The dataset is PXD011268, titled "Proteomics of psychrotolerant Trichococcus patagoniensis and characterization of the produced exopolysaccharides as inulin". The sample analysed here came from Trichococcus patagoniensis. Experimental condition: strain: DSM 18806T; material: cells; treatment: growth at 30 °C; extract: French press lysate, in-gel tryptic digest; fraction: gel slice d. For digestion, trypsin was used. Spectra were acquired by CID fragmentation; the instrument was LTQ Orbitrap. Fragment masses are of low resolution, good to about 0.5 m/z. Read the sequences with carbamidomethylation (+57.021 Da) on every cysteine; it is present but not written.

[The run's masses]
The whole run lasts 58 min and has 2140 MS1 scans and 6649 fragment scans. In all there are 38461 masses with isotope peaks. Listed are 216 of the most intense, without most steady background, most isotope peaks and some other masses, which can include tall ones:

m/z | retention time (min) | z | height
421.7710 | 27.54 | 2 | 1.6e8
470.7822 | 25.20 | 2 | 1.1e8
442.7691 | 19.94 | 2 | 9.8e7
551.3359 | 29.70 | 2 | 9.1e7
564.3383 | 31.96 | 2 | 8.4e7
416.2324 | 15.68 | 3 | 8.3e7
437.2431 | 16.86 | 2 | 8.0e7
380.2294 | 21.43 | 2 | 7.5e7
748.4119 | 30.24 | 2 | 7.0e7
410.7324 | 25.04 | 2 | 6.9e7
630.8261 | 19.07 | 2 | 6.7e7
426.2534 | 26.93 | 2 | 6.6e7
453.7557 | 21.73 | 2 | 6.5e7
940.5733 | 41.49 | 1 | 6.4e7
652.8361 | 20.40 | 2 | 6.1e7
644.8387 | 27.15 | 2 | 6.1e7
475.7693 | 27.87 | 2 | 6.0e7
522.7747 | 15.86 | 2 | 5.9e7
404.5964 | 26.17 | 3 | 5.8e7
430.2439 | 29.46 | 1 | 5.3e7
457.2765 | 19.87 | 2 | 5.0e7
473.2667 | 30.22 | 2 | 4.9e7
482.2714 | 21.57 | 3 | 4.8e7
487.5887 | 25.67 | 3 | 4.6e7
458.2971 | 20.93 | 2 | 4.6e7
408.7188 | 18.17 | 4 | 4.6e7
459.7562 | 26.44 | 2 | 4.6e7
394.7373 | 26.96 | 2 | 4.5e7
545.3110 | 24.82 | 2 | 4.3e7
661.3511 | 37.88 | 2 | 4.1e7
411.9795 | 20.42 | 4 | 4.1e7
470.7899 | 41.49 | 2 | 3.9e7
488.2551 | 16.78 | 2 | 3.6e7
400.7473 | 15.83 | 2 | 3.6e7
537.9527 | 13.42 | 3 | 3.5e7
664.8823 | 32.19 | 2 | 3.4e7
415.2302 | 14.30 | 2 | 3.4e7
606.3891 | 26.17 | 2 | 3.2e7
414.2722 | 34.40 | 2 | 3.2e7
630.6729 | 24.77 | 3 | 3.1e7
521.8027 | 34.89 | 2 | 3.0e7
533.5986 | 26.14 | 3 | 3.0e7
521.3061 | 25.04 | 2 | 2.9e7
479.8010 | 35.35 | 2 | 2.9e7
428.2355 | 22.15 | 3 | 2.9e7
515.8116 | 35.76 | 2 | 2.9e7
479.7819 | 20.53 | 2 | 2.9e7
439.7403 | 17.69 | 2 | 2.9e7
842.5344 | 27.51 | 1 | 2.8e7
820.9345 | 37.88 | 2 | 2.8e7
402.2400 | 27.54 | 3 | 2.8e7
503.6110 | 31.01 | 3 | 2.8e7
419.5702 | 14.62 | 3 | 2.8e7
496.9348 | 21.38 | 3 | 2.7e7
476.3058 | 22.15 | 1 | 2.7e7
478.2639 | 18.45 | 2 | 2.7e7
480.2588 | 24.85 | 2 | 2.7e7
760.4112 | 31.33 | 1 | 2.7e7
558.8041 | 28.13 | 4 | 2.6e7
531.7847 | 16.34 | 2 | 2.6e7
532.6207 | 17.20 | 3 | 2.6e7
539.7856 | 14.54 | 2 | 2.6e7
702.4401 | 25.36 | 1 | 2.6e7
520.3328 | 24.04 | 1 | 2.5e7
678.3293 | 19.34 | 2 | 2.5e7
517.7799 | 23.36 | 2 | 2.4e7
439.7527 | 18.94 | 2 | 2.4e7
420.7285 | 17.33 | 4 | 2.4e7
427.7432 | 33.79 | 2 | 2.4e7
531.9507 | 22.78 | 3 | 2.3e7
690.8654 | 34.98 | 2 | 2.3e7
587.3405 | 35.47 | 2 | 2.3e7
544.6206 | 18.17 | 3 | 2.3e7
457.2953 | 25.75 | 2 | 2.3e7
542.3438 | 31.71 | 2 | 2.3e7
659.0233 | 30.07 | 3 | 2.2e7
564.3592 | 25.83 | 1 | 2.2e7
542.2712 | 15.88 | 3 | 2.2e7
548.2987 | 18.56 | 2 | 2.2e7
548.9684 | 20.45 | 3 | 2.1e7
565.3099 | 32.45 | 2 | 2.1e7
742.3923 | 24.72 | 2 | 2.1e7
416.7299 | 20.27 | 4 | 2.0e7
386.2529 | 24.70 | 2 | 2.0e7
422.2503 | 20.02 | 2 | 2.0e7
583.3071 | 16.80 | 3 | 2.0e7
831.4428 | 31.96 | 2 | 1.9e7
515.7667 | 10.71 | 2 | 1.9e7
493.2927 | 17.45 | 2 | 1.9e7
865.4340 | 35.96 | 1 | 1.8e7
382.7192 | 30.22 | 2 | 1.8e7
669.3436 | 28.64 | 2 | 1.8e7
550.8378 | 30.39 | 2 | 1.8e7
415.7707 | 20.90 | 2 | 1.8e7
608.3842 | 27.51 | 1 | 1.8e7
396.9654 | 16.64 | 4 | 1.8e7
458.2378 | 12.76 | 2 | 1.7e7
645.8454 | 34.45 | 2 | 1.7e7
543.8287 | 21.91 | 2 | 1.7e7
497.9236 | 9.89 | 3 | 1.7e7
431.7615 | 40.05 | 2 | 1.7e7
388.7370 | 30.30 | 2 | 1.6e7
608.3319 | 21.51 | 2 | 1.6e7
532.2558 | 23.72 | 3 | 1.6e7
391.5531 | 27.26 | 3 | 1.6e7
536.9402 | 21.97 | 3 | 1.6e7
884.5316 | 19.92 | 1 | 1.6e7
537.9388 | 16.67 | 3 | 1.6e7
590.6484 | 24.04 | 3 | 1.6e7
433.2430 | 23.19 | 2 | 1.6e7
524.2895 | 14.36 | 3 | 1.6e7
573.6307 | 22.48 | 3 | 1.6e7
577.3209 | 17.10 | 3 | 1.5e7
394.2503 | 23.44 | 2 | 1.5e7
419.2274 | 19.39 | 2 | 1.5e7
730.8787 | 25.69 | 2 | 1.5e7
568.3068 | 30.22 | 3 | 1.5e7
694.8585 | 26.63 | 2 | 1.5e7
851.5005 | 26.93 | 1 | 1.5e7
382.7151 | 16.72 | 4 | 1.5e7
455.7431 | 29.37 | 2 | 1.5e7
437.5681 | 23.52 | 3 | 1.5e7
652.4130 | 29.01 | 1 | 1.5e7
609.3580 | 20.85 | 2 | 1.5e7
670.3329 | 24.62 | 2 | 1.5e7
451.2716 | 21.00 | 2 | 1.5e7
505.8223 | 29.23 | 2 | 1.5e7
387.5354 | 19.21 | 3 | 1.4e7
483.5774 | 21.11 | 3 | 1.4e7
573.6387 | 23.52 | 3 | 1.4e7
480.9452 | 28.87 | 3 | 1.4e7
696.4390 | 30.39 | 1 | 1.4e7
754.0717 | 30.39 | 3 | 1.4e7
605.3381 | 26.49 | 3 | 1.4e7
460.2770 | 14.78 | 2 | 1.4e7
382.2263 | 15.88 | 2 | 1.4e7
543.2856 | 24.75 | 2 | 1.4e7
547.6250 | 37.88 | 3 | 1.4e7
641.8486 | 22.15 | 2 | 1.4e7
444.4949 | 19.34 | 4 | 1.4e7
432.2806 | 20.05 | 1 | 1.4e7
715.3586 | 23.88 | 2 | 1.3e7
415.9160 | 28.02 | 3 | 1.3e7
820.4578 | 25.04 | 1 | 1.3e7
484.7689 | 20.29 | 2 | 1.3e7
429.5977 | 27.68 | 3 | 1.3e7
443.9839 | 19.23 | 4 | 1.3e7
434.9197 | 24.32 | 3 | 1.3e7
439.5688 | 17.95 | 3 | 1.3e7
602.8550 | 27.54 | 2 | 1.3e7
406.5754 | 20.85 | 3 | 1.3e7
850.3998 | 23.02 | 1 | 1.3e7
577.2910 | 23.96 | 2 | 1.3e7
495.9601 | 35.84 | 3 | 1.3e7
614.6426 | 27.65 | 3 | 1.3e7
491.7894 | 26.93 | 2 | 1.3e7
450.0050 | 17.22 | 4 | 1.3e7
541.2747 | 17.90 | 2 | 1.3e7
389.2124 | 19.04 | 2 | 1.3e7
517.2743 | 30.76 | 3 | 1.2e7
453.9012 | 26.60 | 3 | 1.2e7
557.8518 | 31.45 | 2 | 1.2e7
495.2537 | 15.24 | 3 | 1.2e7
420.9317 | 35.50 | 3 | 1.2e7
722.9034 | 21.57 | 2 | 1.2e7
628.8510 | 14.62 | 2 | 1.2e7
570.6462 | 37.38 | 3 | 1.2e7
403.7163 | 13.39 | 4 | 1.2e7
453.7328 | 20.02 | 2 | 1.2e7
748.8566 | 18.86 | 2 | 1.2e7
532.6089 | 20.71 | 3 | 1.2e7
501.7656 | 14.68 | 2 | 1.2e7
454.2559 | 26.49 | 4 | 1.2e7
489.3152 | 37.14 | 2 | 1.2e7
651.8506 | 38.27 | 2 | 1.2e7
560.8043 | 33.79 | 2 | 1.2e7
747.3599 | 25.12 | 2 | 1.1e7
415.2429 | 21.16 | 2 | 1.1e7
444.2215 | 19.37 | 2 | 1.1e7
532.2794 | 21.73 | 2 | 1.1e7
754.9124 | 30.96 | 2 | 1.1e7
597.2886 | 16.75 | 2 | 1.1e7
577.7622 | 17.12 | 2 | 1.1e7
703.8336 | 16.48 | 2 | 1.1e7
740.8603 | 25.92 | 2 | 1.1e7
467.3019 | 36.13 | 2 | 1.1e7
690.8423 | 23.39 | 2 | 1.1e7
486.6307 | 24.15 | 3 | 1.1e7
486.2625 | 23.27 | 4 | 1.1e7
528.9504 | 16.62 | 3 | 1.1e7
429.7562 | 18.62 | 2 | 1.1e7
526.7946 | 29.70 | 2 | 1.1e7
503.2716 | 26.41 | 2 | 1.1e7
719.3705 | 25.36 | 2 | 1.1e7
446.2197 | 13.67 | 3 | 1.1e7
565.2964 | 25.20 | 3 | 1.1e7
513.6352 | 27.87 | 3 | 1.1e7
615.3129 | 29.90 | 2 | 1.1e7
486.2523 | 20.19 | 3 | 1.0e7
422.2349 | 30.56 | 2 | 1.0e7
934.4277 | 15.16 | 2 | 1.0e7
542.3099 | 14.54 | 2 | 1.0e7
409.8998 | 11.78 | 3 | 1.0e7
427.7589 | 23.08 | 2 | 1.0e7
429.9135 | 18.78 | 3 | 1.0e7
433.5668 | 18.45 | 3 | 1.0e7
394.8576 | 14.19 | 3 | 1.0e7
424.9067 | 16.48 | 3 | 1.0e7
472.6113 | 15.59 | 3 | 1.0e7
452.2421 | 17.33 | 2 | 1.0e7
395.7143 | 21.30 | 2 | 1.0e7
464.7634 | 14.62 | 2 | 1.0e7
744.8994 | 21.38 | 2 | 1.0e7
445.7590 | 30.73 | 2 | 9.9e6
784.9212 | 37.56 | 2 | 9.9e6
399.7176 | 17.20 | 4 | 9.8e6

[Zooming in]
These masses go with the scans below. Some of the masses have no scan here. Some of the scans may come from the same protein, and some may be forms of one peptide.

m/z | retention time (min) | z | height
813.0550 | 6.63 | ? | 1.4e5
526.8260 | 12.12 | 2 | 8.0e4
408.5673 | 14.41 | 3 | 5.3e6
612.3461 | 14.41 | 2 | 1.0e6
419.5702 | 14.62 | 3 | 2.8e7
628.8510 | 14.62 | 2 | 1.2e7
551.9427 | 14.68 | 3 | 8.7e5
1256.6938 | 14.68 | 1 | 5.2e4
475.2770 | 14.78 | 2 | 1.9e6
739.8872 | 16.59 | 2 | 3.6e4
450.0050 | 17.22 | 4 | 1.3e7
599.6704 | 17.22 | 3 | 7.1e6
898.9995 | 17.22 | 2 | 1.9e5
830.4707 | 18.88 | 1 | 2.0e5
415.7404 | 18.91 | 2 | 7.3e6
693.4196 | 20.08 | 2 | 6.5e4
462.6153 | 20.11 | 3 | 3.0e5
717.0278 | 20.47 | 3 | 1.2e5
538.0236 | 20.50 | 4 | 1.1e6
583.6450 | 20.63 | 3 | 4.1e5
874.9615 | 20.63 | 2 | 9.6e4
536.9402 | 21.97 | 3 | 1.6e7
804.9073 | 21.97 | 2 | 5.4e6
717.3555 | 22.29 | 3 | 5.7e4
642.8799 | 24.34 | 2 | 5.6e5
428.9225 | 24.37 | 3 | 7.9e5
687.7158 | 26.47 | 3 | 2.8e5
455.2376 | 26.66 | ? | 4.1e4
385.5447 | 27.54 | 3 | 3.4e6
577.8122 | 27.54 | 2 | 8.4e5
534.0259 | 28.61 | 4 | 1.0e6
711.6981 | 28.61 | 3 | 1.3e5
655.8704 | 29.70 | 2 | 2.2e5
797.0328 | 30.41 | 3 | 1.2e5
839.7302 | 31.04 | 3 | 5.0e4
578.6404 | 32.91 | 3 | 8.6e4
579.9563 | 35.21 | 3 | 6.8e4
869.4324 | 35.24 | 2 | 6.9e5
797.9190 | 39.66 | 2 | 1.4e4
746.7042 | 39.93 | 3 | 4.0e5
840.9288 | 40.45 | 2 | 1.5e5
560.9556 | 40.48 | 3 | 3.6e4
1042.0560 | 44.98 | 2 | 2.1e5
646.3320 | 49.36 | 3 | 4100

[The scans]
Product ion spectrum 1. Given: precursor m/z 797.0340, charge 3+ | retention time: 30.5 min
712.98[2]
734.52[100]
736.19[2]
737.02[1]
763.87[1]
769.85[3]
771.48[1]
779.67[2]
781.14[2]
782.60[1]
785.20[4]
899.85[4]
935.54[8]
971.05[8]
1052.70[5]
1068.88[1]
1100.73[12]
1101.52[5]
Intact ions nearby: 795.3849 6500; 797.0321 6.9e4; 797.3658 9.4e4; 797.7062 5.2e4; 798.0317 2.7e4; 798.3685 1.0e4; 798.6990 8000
Ion assignments: y17^2+ (899.85); y18^2+ +A (935.54); y19^2+ +A (971.05); y20^2+ +Y (1052.70); y21^2+ +P (1100.73); y21^3+ (734.52)
Candidate: STPYAAQMAAEAAAKVSM(+15.99)ENGM(+15.99)K
ID confidence: 40%
Not ruled out: STPYAAQM(+15.99)AAEAAAKVSM(+15.99)ENGMK (confidence 25%); STPYAAQM(+15.99)AAEAAAKVSMENGM(+15.99)K (confidence 25%)
Protein: Small ribosomal subunit protein uS11 (rpsK, A0A2T5IP70)

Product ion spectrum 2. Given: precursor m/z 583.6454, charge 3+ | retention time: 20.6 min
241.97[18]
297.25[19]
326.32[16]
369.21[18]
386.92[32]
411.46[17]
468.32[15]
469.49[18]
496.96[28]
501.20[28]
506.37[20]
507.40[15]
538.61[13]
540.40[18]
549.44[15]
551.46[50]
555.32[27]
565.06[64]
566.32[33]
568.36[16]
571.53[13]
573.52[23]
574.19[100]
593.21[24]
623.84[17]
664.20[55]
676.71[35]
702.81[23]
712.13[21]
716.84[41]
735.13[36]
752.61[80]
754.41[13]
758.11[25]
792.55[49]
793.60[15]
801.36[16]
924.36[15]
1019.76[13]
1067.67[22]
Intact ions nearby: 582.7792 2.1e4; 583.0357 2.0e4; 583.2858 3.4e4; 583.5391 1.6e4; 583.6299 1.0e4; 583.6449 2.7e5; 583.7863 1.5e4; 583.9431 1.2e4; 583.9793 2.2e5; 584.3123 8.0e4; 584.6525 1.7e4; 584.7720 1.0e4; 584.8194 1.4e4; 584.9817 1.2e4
Ion assignments: y8^2+ (411.46); y12^2+ (568.36); y14^2+ +CG (676.71); b3 +IIV (326.32); b11-H2O^2+ (506.37); b14-H2O^2+ (664.20); a4 (369.21)
Candidate: IIVACGSGVATSQTVASK
ID confidence: 90%
Protein: PTS system IIB component (Gat family) (C8U37_110107, A0A2T5IK50)

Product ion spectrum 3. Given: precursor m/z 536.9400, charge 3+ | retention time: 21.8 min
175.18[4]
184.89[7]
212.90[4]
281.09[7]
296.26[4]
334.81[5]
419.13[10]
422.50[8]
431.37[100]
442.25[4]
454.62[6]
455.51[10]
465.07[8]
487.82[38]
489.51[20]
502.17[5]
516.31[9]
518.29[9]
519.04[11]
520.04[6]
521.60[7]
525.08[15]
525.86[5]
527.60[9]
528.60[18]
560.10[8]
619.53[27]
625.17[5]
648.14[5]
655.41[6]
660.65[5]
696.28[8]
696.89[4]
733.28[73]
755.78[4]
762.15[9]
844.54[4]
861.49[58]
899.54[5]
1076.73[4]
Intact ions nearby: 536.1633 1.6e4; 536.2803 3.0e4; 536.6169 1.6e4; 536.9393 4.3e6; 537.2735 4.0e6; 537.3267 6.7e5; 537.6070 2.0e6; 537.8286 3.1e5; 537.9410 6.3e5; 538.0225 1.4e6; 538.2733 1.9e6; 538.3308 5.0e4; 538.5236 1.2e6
Ion assignments: y8 (762.15); b6 (648.14); b9^2+ +AQM (489.51); b10^2+ +A (525.08); b12^2+ +AE (625.17); b13^2+ +A (660.65); b14^2+ +A (696.28); b10-H2O^2+ or y11^2+ (516.31)
Candidate: KSTPYAAQMAAEAAAK
ID confidence: 90%
Protein: Small ribosomal subunit protein uS11 (rpsK, A0A2T5IP70)

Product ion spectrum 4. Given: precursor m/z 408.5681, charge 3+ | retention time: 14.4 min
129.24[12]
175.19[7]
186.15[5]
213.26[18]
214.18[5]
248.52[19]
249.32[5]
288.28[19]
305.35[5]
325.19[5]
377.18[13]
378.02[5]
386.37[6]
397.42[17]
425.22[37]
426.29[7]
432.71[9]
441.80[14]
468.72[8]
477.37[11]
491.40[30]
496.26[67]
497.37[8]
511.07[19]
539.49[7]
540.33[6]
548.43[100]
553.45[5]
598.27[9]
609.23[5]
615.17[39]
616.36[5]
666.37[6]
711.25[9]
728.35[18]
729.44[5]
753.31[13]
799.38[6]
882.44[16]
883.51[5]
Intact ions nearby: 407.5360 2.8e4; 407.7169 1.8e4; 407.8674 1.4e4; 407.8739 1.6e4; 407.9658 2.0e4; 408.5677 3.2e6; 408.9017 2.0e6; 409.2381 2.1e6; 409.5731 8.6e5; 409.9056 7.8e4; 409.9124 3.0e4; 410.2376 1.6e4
Ion assignments: y1 +R (175.19); y2 +I (288.28); y3 +H (425.22); y3^2+ (213.26); y4 +A (496.26); y5 +I (609.23); y5^2+ (305.35); y6 +G (666.37); y7 +S (753.31); y7^2+ (377.18); y8 +E (882.44); y8^2+ (441.80); y9^2+ +V (491.40); y10^2+ +N (548.43); b6 (615.17); b7 +I (728.35); b8 +A (799.38); b9^2+ +H (468.72); y8-H2O^2+ (432.71); b6-NH3 (598.27); y3 M+1 (426.29); y4 M+1 (497.37); b6 M+1 (616.36); b7 M+1 (729.44); y8 M+1 (883.51)
Candidate: KNVESGIAHIR
ID confidence: 99%
Protein: Small ribosomal subunit protein uS11 (rpsK, A0A2T5IP70)

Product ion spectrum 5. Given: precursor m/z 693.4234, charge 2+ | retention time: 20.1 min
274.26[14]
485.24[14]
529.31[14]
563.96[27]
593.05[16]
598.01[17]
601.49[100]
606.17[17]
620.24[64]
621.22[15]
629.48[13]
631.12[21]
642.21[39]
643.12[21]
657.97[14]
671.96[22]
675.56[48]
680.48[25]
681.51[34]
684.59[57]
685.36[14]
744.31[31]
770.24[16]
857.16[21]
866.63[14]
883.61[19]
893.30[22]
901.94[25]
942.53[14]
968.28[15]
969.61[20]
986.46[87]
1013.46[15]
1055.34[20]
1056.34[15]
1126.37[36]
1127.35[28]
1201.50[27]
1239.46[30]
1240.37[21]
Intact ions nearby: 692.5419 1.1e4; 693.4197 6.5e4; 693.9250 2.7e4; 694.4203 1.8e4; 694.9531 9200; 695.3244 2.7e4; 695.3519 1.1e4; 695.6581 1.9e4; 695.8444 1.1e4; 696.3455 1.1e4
Ion assignments: y6 (744.31); y7 +L (857.16); y8 +E (986.46); y10 +SK (1201.50); y10^2+ (601.49); y11^2+ +I (657.97); b5 (529.31); b6 +L (642.21); b7 +K (770.24); b9 +NE (1013.46); b10 +I (1126.37); b11 +I (1239.46); b11^2+ (620.24); precursor-H2O^2+ (684.59); b6 M+1 (643.12); b10 M+1 (1127.35); b11 M+1 (1240.37)
Candidate: AISKELKNEIIK
ID confidence: 99%
Protein: Small ribosomal subunit protein uS15 (rpsO, A0A2T5IRE1)

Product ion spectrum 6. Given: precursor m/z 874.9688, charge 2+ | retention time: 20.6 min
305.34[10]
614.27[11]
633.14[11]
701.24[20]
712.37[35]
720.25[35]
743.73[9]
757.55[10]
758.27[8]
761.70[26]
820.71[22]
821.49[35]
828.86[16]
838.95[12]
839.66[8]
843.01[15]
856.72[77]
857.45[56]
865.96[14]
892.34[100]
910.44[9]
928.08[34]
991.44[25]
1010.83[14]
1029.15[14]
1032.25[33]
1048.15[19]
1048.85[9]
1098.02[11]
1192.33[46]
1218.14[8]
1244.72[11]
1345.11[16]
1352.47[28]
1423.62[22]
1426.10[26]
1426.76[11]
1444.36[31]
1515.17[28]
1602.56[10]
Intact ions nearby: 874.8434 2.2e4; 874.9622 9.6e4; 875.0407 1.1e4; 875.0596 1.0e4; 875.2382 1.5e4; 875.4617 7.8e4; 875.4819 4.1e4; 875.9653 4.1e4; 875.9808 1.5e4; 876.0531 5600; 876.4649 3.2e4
Ion assignments: y3 +ASK (305.34); y6 +QTV (633.14); y7 +S (720.25); y8 +T (821.49); y9 +A (892.34); y10 +V (991.44); y13 +GSG (1192.33); y14 +C (1352.47); y15 +A (1423.62); y15^2+ (712.37); y16^2+ +V (761.70); b6 (614.27); b7 +S (701.24); b8 +G (758.27); b9 +V (857.45); b10 +A (928.08); b13 +TSQ (1244.72); b15 +TV (1444.36); b17 +AS (1602.56); b10-H2O (910.44); b15-H2O (1426.76); precursor-H2O^2+ (865.96)
Candidate: IIVACGSGVATSQTVASK
ID confidence: 99%
Protein: PTS system IIB component (Gat family) (C8U37_110107, A0A2T5IK50)

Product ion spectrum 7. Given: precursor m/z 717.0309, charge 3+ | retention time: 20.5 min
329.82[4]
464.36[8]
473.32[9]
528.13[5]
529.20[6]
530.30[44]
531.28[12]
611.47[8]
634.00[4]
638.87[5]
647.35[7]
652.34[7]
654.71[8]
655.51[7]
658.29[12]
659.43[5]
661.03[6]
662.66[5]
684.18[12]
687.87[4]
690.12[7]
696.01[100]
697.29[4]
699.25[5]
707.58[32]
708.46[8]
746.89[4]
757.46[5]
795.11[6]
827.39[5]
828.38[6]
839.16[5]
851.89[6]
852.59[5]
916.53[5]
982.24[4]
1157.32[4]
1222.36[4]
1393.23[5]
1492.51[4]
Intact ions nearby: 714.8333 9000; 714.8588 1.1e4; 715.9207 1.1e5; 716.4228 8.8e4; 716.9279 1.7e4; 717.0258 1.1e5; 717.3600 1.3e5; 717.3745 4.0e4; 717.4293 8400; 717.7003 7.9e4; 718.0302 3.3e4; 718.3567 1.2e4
Ion assignments: y5 (473.32); y6 +G (530.30); y7 +K (658.29); y7^2+ (329.82); y8 +V (757.46); y9 +A (828.38); y10^2+ +V (464.36); y16^2+ (795.11); y17^2+ +N (851.89); y19^2+ +ME (982.24); b11 (1222.36); b16^2+ (839.16); b12-H2O^2+ (652.34); b13-H2O^2+ (687.87); y20^3+ or y14-H2O^2+ (684.18); y6 M+1 (531.28); y7 M+1 (659.43)
Candidate: VSMENGM(+15.99)KTVEVAVKGPGSGR
ID confidence: 98%
Protein: Small ribosomal subunit protein uS11 (rpsK, A0A2T5IP70)

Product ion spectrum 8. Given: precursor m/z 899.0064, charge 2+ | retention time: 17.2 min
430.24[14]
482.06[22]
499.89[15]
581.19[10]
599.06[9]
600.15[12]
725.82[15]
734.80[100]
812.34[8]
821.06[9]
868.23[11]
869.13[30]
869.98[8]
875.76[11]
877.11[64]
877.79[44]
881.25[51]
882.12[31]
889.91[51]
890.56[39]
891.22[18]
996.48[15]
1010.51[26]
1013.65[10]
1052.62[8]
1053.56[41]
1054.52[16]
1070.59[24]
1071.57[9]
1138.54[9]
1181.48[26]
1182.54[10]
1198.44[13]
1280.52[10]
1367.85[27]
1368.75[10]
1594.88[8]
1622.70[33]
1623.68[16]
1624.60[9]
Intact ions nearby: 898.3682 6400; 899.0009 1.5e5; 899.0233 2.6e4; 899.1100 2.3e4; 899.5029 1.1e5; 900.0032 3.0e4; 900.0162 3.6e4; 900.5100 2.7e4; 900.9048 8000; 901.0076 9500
Ion assignments: y4 (430.24); y11 (1070.59); y12 +K (1198.44); y12^2+ (600.15); y15^2+ +VAV (734.80); b5 (499.89); b6 +V (599.06); b9 +KGP (881.25); b17 (1622.70); y12-NH3 (1181.48); y13-NH3 (1280.52); b5-H2O (482.06); b6-H2O (581.19); precursor-H2O^2+ (889.91); b9 M+1 (882.12); y11 M+1 (1071.57); y12-NH3 M+1 (1182.54); b17 M+1 (1623.68)
Candidate: TVEVAVKGPGSGREAAIR
ID confidence: 99%
Protein: Small ribosomal subunit protein uS11 (rpsK, A0A2T5IP70)

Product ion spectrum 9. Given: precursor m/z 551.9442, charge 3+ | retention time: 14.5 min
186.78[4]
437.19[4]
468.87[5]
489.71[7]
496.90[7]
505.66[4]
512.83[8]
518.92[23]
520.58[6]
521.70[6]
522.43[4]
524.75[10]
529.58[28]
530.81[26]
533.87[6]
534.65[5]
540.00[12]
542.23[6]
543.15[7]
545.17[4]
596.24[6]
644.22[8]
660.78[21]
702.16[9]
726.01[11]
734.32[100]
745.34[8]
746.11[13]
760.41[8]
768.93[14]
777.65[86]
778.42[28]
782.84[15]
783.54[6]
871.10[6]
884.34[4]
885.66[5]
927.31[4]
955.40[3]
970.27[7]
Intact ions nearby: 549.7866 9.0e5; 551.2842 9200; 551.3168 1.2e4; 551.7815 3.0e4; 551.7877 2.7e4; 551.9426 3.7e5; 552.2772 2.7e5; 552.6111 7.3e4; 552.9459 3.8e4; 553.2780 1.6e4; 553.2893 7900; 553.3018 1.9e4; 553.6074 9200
Ion assignments: y5 (545.17); y6 +V (644.22); y8^2+ +KT (437.19); y11^2+ +NGM(+15.99) (596.24); y13^2+ +M(+15.99)E (734.32); y14^2+ +S (777.65); y14^3+ (518.92); b9^2+ (505.66); y14-H2O^2+ (768.93); b9-H2O^2+ (496.90); y7 or b14-H2O^2+ (745.34)
Candidate: VSM(+15.99)ENGM(+15.99)KTVEVAVK
ID confidence: 99%
Protein: Small ribosomal subunit protein uS11 (rpsK, A0A2T5IP70)

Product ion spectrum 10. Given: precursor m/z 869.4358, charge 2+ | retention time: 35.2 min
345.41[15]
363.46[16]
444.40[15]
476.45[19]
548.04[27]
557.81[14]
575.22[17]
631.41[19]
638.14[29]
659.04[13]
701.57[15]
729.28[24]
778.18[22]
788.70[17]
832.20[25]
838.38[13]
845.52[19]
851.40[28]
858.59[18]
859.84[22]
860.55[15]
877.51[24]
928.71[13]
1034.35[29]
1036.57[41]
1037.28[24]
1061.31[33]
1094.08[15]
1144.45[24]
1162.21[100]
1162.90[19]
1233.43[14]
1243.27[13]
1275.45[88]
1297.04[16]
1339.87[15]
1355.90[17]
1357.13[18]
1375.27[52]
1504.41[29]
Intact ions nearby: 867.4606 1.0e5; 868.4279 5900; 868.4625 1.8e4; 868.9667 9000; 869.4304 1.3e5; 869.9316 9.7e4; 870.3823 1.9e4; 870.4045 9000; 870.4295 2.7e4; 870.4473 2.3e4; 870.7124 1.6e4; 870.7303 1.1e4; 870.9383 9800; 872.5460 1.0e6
Ion assignments: y5 (575.22); y8 +GAE (832.20); y10 +DN (1061.31); y11 +T (1162.21); y12 +L (1275.45); y12^2+ (638.14); b10 (1034.35); b13 +EVI (1375.27); b14 +E (1504.41); y11-H2O (1144.45); b6-H2O (659.04); a5 (548.04); precursor-H2O^2+ (860.55)
Candidate: FDSILTDNGAEVIESK
ID confidence: 99%
Protein: Small ribosomal subunit protein bS6 (rpsF, A0A2T5IIK8)

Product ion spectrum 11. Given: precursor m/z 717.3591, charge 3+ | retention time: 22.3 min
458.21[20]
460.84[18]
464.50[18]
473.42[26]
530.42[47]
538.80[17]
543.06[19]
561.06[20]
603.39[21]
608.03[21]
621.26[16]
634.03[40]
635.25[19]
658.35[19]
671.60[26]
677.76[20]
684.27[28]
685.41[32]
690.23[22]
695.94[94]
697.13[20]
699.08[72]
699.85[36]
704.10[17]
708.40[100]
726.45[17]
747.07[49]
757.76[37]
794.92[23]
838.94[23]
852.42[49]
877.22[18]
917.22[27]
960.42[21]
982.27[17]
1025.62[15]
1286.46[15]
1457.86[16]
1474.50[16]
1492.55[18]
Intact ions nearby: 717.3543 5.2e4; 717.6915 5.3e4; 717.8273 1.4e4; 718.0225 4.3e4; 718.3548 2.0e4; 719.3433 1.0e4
Against scan 7, the neutral mass is about 0.98 Da heavier. The peaks in common include scan 7's y5, y6, y7, y8, y10^2+ and y16^2+.
Ion assignments: y5 (473.42); y6 +G (530.42); y7 +K (658.35); y8 +V (757.76); y10^2+ +VA (464.50); y16^2+ (794.92); y17^2+ +N(+0.98) (852.42); b14^2+ (747.07); b19^2+ (960.42); b10-H2O^2+ (538.80); b11-H2O^2+ (603.39)
Candidate: VSMEN(+0.98)GM(+15.99)KTVEVAVKGPGSGR
ID confidence: 95%
Protein: Small ribosomal subunit protein uS11 (rpsK, A0A2T5IP70)

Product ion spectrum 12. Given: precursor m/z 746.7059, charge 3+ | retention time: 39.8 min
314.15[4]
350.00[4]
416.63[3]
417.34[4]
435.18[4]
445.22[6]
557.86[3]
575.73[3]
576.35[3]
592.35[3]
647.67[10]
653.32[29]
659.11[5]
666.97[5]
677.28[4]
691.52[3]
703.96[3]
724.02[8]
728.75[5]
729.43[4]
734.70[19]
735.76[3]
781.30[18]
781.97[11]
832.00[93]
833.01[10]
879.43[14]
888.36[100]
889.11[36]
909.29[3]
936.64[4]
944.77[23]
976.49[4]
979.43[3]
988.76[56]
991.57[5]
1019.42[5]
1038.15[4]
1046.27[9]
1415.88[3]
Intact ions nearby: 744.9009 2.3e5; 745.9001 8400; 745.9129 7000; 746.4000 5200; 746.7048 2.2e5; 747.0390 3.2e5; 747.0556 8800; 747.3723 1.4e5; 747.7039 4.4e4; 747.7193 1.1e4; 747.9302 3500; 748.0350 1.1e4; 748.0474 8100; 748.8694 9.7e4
Ion assignments: y5 (647.67); y6 +S (734.70); y8 +IE (976.49); y12^2+ (666.97); y13^2+ +N (724.02); y14^2+ +D (781.30); y15^2+ +T (832.00); y16^2+ +L (888.36); y17^2+ +I (944.77); y18^2+ +S (988.76); y19^2+ +D (1046.27); b5 (576.35); b6 +T (677.28); y16-H2O^2+ (879.43); y6 M+1 (735.76)
Candidate: FDSILTDNGAEVIESKDWAK
ID confidence: 99%
Protein: Small ribosomal subunit protein bS6 (rpsF, A0A2T5IIK8)

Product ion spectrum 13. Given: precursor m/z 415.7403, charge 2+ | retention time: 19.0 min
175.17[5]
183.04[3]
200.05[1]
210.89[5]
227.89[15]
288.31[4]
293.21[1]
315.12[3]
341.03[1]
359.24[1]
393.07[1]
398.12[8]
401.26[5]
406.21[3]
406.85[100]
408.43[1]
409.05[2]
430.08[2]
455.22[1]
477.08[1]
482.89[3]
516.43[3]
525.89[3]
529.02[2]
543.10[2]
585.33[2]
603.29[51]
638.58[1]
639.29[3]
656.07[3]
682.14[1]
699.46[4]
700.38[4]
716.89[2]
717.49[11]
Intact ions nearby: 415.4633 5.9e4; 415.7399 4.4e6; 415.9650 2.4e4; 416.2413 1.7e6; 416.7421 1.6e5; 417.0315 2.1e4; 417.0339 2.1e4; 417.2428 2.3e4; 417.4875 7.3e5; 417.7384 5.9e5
Ion assignments: y1 +R (175.17); y2 +I (288.31); y3 +I (401.26); y4 +D (516.43); y5 +S (603.29); y6 +N (717.49); b2 +IN (227.89); b3 +S (315.12); b5 +DI (543.10); y5-H2O (585.33); y6-H2O (699.46); b6-NH3 (639.29); precursor-H2O^2+ (406.85)
Candidate: INSDIIR
ID confidence: 99%
Protein: Small ribosomal subunit protein bS6 (rpsF, A0A2T5IIK8)

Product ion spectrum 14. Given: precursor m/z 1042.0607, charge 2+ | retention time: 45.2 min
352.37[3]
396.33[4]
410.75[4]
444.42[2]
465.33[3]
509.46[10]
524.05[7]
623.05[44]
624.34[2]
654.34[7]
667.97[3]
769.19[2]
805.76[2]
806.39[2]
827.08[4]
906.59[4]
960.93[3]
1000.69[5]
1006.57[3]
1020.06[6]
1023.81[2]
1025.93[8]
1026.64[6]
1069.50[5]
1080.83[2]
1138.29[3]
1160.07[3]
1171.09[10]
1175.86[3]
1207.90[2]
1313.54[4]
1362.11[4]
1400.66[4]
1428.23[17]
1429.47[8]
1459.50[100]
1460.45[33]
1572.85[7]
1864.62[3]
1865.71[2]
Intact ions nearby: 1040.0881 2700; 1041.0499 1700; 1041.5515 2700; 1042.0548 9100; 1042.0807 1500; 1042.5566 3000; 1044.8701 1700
Ion assignments: none made
Candidate: none found

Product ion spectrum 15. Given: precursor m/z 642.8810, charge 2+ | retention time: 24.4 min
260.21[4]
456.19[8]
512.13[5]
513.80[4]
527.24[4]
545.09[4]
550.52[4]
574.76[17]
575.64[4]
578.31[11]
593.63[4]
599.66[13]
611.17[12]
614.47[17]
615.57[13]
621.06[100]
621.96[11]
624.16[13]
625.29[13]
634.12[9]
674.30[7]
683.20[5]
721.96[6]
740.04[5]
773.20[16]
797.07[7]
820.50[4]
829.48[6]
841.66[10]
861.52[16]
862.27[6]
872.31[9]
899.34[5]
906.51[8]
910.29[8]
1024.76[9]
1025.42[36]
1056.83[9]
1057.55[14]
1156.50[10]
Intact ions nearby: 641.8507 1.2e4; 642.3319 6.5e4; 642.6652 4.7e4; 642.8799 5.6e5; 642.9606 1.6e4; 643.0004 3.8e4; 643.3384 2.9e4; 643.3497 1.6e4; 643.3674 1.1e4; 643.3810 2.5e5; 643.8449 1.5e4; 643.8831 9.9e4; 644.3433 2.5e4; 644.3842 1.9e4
Ion assignments: y2 +IK (260.21); y5 +AVD (545.09); y6 +E (674.30); y7 +V (773.20); y8 +V (872.31); y10 +NA (1057.55); y11 +V (1156.50); b5 (512.13); b6 +V (611.17); b9 +EAV (910.29); b10 +D (1025.42); y4-H2O (456.19); y5-H2O (527.24)
Candidate: KVNAVVEAVDIK
ID confidence: 99%
Protein: PTS system IIB component (Gat family) (C8U37_110107, A0A2T5IK50)

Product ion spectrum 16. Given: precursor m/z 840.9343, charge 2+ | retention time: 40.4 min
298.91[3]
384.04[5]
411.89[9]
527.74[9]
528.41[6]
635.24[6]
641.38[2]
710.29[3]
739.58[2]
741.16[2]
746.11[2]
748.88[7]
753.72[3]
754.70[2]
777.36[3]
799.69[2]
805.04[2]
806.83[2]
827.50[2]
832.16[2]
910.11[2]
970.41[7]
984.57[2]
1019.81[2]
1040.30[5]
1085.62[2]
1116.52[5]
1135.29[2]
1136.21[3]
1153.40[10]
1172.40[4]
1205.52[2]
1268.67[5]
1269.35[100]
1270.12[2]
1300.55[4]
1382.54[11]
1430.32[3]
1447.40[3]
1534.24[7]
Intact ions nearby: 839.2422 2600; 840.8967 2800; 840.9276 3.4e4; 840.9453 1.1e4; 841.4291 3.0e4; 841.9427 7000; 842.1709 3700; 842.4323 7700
Ion assignments: y5 (641.38); y8 +ESL (970.41); y10 +SD (1172.40); y11 +P (1269.35); y11^2+ (635.24); y12 +L (1382.54); y13^2+ +N (748.88); b3 +ALN (298.91); b4 +L (411.89); b10 (1040.30); b11 +I (1153.40); b12 +M(+15.99) (1300.55); b13 +F (1447.40); b9-NH3 (910.11); b13-NH3 (1430.32); a4 (384.04)
Candidate: ALNLPSDESLIM(+15.99)FSK
ID confidence: 99%
Protein: Probable GTP-binding protein EngB (engB, A0A2T5ILL3)

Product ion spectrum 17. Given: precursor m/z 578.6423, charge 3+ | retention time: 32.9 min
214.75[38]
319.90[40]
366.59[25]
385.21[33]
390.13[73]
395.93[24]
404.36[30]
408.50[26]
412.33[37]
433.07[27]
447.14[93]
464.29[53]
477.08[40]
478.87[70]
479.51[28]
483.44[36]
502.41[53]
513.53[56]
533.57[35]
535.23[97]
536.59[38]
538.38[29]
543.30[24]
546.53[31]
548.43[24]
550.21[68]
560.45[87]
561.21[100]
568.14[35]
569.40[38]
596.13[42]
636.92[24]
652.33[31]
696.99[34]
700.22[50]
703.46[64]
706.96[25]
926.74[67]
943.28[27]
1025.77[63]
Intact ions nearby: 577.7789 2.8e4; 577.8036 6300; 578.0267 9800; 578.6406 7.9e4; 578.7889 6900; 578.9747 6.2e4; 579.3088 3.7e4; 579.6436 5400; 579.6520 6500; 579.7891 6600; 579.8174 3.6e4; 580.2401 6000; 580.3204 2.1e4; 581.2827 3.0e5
Ion assignments: none made
Candidate: not identified

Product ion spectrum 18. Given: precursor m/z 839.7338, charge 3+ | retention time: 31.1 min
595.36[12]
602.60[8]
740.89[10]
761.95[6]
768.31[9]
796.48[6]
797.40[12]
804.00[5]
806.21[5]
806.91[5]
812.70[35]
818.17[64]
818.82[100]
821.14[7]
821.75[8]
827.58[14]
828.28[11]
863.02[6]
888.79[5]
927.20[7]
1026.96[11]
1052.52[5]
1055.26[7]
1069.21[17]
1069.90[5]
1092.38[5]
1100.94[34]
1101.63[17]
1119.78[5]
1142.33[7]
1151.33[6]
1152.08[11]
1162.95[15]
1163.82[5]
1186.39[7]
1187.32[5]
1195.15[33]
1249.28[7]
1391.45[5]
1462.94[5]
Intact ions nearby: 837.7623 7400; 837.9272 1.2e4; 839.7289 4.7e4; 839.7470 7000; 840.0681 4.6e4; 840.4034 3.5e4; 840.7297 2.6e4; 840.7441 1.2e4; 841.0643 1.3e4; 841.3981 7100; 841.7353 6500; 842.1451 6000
Ion assignments: y6 (740.89); y7 +S (828.28); y8 +V (927.20); y9 +K (1055.26); y20^2+ (1052.52); y21^2+ +P (1100.94); y22^2+ +T (1151.33); y22^3+ (768.31); y23^2+ +S (1195.15); b12 (1249.28); b14 +AA (1391.45); b18^2+ (888.79); b20^2+ +M(+15.99)E (1026.96); y22-H2O^2+ (1142.33)
Candidate: KSTPYAAQMAAEAAAKVSM(+15.99)ENGM(+15.99)K
ID confidence: 70%
Not ruled out: KSTPYAAQM(+15.99)AAEAAAKVSMENGM(+15.99)K (confidence 20%); KSTPYAAQM(+15.99)AAEAAAKVSM(+15.99)ENGMK (confidence 10%)
Protein: Small ribosomal subunit protein uS11 (rpsK, A0A2T5IP70)

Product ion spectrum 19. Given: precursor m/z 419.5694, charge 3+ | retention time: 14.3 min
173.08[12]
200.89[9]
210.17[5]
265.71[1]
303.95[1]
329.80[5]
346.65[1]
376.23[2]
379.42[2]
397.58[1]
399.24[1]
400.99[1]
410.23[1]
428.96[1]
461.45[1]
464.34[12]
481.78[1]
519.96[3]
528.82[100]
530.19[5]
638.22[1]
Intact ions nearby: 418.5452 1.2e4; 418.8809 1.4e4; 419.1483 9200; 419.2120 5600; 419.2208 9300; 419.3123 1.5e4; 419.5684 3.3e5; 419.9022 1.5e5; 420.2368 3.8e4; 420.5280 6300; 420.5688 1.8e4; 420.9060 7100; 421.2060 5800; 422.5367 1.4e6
Ion assignments: y6 (530.19); y8^2+ +VK (379.42); y10^2+ +VA (464.34); y11^2+ +E (528.82); b2 +TV (200.89); a2 (173.08)
Candidate: TVEVAVKGPGSGR
ID confidence: 99%
Protein: Small ribosomal subunit protein uS11 (rpsK, A0A2T5IP70)

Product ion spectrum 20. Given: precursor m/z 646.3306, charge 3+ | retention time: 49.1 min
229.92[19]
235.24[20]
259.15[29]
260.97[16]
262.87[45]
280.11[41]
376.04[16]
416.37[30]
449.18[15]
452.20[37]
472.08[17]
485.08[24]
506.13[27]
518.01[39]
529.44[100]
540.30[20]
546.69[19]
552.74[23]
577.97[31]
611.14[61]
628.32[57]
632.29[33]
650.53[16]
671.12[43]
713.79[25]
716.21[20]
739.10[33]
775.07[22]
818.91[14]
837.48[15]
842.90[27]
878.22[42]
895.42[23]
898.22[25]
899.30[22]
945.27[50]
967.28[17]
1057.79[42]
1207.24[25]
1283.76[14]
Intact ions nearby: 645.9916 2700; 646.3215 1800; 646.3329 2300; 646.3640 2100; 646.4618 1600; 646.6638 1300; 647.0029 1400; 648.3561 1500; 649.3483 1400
Ion assignments: y8 (878.22); y12^2+ (716.21); y14^2+ +IE (837.48); b2 +DF (262.87); b3 +I (376.04); b7 (945.27); b8^2+ +L (529.44); b9^2+ +P (577.97); b15^2+ (895.42); y2-H2O (229.92); b10-H2O^2+ (650.53)
Candidate: DFIEYYNLPYSVIATK picked at isotope +1
ID confidence: 60%
Protein: Probable GTP-binding protein EngB (engB, A0A2T5ILL3), if the peptide is right

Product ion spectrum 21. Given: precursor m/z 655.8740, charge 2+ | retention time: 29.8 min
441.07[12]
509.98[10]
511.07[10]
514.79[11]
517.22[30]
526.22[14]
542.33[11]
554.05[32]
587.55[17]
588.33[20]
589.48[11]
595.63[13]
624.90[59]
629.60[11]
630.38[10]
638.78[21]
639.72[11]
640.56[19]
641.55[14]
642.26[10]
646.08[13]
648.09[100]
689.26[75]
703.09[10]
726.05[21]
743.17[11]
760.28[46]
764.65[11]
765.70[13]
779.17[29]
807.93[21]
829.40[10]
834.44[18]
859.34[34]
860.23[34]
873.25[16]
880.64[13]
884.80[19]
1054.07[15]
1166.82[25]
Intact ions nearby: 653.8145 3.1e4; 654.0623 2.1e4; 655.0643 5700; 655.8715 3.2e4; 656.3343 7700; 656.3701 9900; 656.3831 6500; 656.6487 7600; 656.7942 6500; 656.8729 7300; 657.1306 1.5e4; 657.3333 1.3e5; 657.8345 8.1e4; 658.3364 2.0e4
Ion assignments: none made
Candidate: none found

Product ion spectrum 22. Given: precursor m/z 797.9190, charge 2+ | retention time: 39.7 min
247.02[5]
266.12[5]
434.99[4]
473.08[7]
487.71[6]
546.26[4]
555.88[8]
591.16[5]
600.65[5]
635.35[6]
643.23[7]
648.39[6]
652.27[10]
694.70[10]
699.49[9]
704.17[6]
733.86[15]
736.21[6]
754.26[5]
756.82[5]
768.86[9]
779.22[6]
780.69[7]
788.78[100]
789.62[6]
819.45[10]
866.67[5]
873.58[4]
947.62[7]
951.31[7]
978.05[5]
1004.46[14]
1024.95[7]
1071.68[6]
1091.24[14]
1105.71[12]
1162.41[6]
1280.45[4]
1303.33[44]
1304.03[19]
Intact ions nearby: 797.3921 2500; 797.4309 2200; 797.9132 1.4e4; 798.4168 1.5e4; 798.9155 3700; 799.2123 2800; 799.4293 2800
Ion assignments: y6 (600.65); y9 +FAE (947.62); y10 +G (1004.46); y11 +T (1105.71); y13 +PT (1303.33); y13^2+ (652.27); y14^2+ +Y (733.86); b5 (591.16); b6 +G (648.39); b8 +FA (866.67); b4-NH3 (473.08); precursor-H2O^2+ (788.78)
Candidate: QYPTTGFAEIALAGR
ID confidence: 99%
Protein: Probable GTP-binding protein EngB (engB, A0A2T5ILL3)

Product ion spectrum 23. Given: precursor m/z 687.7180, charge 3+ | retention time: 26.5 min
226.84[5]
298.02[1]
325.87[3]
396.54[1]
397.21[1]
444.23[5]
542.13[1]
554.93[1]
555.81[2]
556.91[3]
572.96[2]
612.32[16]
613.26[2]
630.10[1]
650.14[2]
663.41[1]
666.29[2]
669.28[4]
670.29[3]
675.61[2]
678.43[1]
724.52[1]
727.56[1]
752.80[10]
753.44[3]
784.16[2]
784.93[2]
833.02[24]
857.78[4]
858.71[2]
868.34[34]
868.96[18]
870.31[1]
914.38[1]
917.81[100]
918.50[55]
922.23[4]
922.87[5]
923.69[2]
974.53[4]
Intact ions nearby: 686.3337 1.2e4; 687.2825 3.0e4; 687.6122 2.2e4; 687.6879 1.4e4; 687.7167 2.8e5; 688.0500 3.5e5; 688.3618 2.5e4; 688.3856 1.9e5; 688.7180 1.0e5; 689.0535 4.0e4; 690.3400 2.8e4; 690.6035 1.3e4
Ion assignments: y16^2+ (752.80); y17^2+ +C (833.02); y18^2+ +A (868.34); y19^2+ +V (917.81); y19^3+ (612.32); y20^2+ +I (974.53); b2 +II (226.84); b3 +V (325.87); b5 +AC (556.91); b19^2+ (922.23)
Candidate: IIVACGSGVATSQTVASKLAK
ID confidence: 90%
Protein: PTS system IIB component (Gat family) (C8U37_110107, A0A2T5IK50)

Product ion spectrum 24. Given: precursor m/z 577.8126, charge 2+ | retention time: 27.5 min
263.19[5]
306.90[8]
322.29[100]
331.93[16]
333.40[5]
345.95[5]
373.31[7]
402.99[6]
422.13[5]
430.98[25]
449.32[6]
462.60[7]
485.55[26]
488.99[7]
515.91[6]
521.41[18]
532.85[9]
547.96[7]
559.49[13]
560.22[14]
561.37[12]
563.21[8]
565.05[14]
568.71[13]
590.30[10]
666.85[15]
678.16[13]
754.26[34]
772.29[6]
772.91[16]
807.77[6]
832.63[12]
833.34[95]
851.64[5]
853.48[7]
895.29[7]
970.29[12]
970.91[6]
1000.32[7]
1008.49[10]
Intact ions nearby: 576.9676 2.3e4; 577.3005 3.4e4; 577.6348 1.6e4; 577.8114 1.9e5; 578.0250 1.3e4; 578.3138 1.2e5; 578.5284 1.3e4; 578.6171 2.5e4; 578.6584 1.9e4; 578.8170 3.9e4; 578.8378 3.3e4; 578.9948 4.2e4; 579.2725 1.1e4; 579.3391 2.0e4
Ion assignments: y2 +FR (322.29); y4 +KD (565.05); y5 +I (678.16); y7 +YE (970.29); y7^2+ (485.55); y8^2+ +A (521.41); b5 (590.30); b7 +KD (833.34); precursor-H2O^2+ (568.71)
Candidate: LAYEIKDFR
ID confidence: 99%
Protein: Small ribosomal subunit protein bS6 (rpsF, A0A2T5IIK8)

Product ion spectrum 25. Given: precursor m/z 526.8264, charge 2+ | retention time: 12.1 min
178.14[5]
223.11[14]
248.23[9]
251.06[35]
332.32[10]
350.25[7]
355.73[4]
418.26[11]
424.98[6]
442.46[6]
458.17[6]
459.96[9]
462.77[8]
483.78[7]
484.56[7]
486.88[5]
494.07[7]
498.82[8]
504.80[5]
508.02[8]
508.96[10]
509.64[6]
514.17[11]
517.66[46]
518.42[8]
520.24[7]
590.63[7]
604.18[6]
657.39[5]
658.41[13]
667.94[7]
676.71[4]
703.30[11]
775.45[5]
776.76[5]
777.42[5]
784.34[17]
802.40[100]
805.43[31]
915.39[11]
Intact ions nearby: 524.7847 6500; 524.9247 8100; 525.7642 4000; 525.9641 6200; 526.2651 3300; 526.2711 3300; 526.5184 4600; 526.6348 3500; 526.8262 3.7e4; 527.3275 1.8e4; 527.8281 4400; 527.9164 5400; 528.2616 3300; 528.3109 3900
Ion assignments: y2 +TK (248.23); y5 +KVE (604.18); y6 +V (703.30); y7 +V (802.40); y8 +I (915.39); b2 +HI (251.06); b3 +V (350.25); b7 (805.43); y7-H2O (784.34); b3-H2O (332.32); b6-H2O (658.41); a2 (223.11); a7 (777.42); precursor-H2O^2+ (517.66)
Candidate: HIVVKVETK
ID confidence: 99%
Protein: Small ribosomal subunit protein bS6 (rpsF, A0A2T5IIK8)

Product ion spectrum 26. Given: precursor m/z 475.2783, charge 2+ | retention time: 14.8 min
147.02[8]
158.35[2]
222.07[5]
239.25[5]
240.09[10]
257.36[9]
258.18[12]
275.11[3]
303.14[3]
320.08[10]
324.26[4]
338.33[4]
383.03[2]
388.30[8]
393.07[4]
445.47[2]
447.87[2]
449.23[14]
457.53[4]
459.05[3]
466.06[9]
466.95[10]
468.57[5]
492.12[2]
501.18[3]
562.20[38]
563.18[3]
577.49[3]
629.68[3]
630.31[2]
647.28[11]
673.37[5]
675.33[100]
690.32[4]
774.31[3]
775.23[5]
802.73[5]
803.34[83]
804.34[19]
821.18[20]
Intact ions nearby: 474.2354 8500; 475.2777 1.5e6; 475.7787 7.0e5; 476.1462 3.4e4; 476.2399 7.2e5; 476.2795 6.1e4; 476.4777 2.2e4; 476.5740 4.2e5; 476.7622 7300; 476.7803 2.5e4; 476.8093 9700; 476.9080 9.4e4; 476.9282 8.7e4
Ion assignments: y1 +K (147.02); y2 +Q (275.11); y3 +I (388.30); y4 +L (501.18); y5 +E (630.31); b2 +YR (320.08); b3 +E (449.23); b4 +L (562.20); b5 +I (675.33); b6 +Q (803.34); b2-NH3 (303.14); a5 (647.28); precursor-H2O^2+ (466.06); precursor-NH3^2+ (466.95); b4 M+1 (563.18); b6 M+1 (804.34)
Candidate: YRELIQK
ID confidence: 98%
Protein: Small ribosomal subunit protein uS15 (rpsO, A0A2T5IRE1)

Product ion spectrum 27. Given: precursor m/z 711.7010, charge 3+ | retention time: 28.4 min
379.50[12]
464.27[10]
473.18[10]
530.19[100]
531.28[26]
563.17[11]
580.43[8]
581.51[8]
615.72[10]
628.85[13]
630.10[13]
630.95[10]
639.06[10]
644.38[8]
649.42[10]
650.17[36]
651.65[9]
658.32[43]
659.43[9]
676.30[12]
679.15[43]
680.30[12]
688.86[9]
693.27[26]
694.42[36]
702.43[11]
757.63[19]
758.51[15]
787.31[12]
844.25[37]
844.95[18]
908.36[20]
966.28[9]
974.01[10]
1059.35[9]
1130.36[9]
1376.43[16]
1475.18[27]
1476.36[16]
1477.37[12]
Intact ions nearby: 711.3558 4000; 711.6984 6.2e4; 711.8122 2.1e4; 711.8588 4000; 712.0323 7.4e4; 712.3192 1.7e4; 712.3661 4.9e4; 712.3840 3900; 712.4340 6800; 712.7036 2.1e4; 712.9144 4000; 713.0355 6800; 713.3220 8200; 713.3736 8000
Relative to scan 7, the neutral mass is about 15.99 Da lighter. Recurring here: scan 7's y5, y6, y7, y8 and y10^2+. Shifted by that mass, divided by the ion's charge: scan 7's y16^2+ to 787.31, y17^2+ to 844.25, y19^2+ to 974.01.
Ion assignments: y5 (473.18); y6 +G (530.19); y7 +K (658.32); y8 +V (757.63); y8^2+ (379.50); y10^2+ +VA (464.27); y13^2+ +TVE (628.85); y14^2+ +K (693.27); y16^2+ +GM (787.31); y17^2+ +N (844.25); y17^3+ (563.17); y19^2+ +ME (974.01); y20^3+ +S (679.15); b13 (1376.43); b13^2+ (688.86); b10-H2O (1059.35); b12-H2O^2+ (644.38); y18^2+ or b18^2+ (908.36); y6 M+1 (531.28); y7 M+1 (659.43)
Candidate: VSMENGMKTVEVAVKGPGSGR
ID confidence: 99%
Protein: Small ribosomal subunit protein uS11 (rpsK, A0A2T5IP70)

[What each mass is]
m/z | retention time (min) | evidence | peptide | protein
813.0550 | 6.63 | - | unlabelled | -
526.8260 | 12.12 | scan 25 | HIVVKVETK | rpsF
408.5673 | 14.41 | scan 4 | KNVESGIAHIR | rpsK
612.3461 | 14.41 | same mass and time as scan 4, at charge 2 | KNVESGIAHIR | rpsK
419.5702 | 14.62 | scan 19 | TVEVAVKGPGSGR | rpsK
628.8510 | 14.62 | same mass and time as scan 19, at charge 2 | TVEVAVKGPGSGR | rpsK
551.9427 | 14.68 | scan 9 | VSM(+15.99)ENGM(+15.99)KTVEVAVK | rpsK
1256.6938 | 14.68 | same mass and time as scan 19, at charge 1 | TVEVAVKGPGSGR | rpsK
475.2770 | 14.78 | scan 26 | YRELIQK | rpsO
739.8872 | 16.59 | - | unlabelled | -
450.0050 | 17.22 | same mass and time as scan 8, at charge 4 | TVEVAVKGPGSGREAAIR | rpsK
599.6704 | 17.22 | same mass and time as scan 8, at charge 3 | TVEVAVKGPGSGREAAIR | rpsK
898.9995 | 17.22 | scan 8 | TVEVAVKGPGSGREAAIR | rpsK
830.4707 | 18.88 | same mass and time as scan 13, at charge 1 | INSDIIR | rpsF
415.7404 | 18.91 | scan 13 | INSDIIR | rpsF
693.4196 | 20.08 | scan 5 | AISKELKNEIIK | rpsO
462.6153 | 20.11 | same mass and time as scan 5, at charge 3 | AISKELKNEIIK | rpsO
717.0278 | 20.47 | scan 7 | VSMENGM(+15.99)KTVEVAVKGPGSGR | rpsK
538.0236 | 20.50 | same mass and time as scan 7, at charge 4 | VSMENGM(+15.99)KTVEVAVKGPGSGR | rpsK
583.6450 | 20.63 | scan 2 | IIVACGSGVATSQTVASK | PTS system IIB component (Gat family) (A0A2T5IK50)
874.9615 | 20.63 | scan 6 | IIVACGSGVATSQTVASK | PTS system IIB component (Gat family) (A0A2T5IK50)
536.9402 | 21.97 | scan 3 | KSTPYAAQMAAEAAAK | rpsK
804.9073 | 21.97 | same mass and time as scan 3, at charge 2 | KSTPYAAQMAAEAAAK | rpsK
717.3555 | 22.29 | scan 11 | VSMEN(+0.98)GM(+15.99)KTVEVAVKGPGSGR | rpsK
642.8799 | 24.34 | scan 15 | KVNAVVEAVDIK | PTS system IIB component (Gat family) (A0A2T5IK50)
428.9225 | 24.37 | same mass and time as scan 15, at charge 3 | KVNAVVEAVDIK | PTS system IIB component (Gat family) (A0A2T5IK50)
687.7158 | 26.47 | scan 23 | IIVACGSGVATSQTVASKLAK | PTS system IIB component (Gat family) (A0A2T5IK50)
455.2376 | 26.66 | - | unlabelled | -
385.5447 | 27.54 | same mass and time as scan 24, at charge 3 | LAYEIKDFR | rpsF
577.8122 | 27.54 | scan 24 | LAYEIKDFR | rpsF
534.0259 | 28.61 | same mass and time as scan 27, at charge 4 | VSMENGMKTVEVAVKGPGSGR | rpsK
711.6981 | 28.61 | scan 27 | VSMENGMKTVEVAVKGPGSGR | rpsK
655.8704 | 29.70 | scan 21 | unlabelled | -
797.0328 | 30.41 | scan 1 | STPYAAQMAAEAAAKVSM(+15.99)ENGM(+15.99)K (site uncertain) | rpsK
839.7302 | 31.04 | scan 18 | KSTPYAAQMAAEAAAKVSM(+15.99)ENGM(+15.99)K (site uncertain) | rpsK
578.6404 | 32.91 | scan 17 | unlabelled | -
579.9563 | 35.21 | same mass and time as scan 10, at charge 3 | FDSILTDNGAEVIESK | rpsF
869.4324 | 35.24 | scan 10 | FDSILTDNGAEVIESK | rpsF
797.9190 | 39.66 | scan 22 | QYPTTGFAEIALAGR | engB
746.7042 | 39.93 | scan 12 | FDSILTDNGAEVIESKDWAK | rpsF
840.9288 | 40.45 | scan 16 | ALNLPSDESLIM(+15.99)FSK | engB
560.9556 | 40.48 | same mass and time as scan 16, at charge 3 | ALNLPSDESLIM(+15.99)FSK | engB
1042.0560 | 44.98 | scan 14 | unlabelled | -
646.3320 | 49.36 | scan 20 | DFIEYYNLPYSVIATK picked at isotope +1 (uncertain) | engB, if the peptide is right

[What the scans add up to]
- Scans 1, 3, 4, 7, 8, 9, 11, 18, 19 and 27: 8 peptides of Small ribosomal subunit protein uS11 (rpsK, A0A2T5IP70). These scans cover residues 13-23 and 56-97 of its 128 residues.
- Scans 2, 6, 15 and 23: 3 peptides of PTS system IIB component (Gat family) (C8U37_110107, A0A2T5IK50). These scans cover residues 4-24 and 30-41 of its 93 residues.
- Scans 5 and 26: 2 peptides of Small ribosomal subunit protein uS15 (rpsO, A0A2T5IRE1). These scans cover residues 2-13 and 78-84 of its 89 residues.
- Scans 10, 12, 13, 24 and 25: 5 peptides of Small ribosomal subunit protein bS6 (rpsF, A0A2T5IIK8). These scans cover residues 26-45, 48-56 and 82-97 of its 97 residues.
- Scans 16 and 22: 2 peptides of Probable GTP-binding protein EngB (engB, A0A2T5ILL3). These scans cover residues 17-31 and 162-176 of its 202 residues. Scan 20 may belong here too.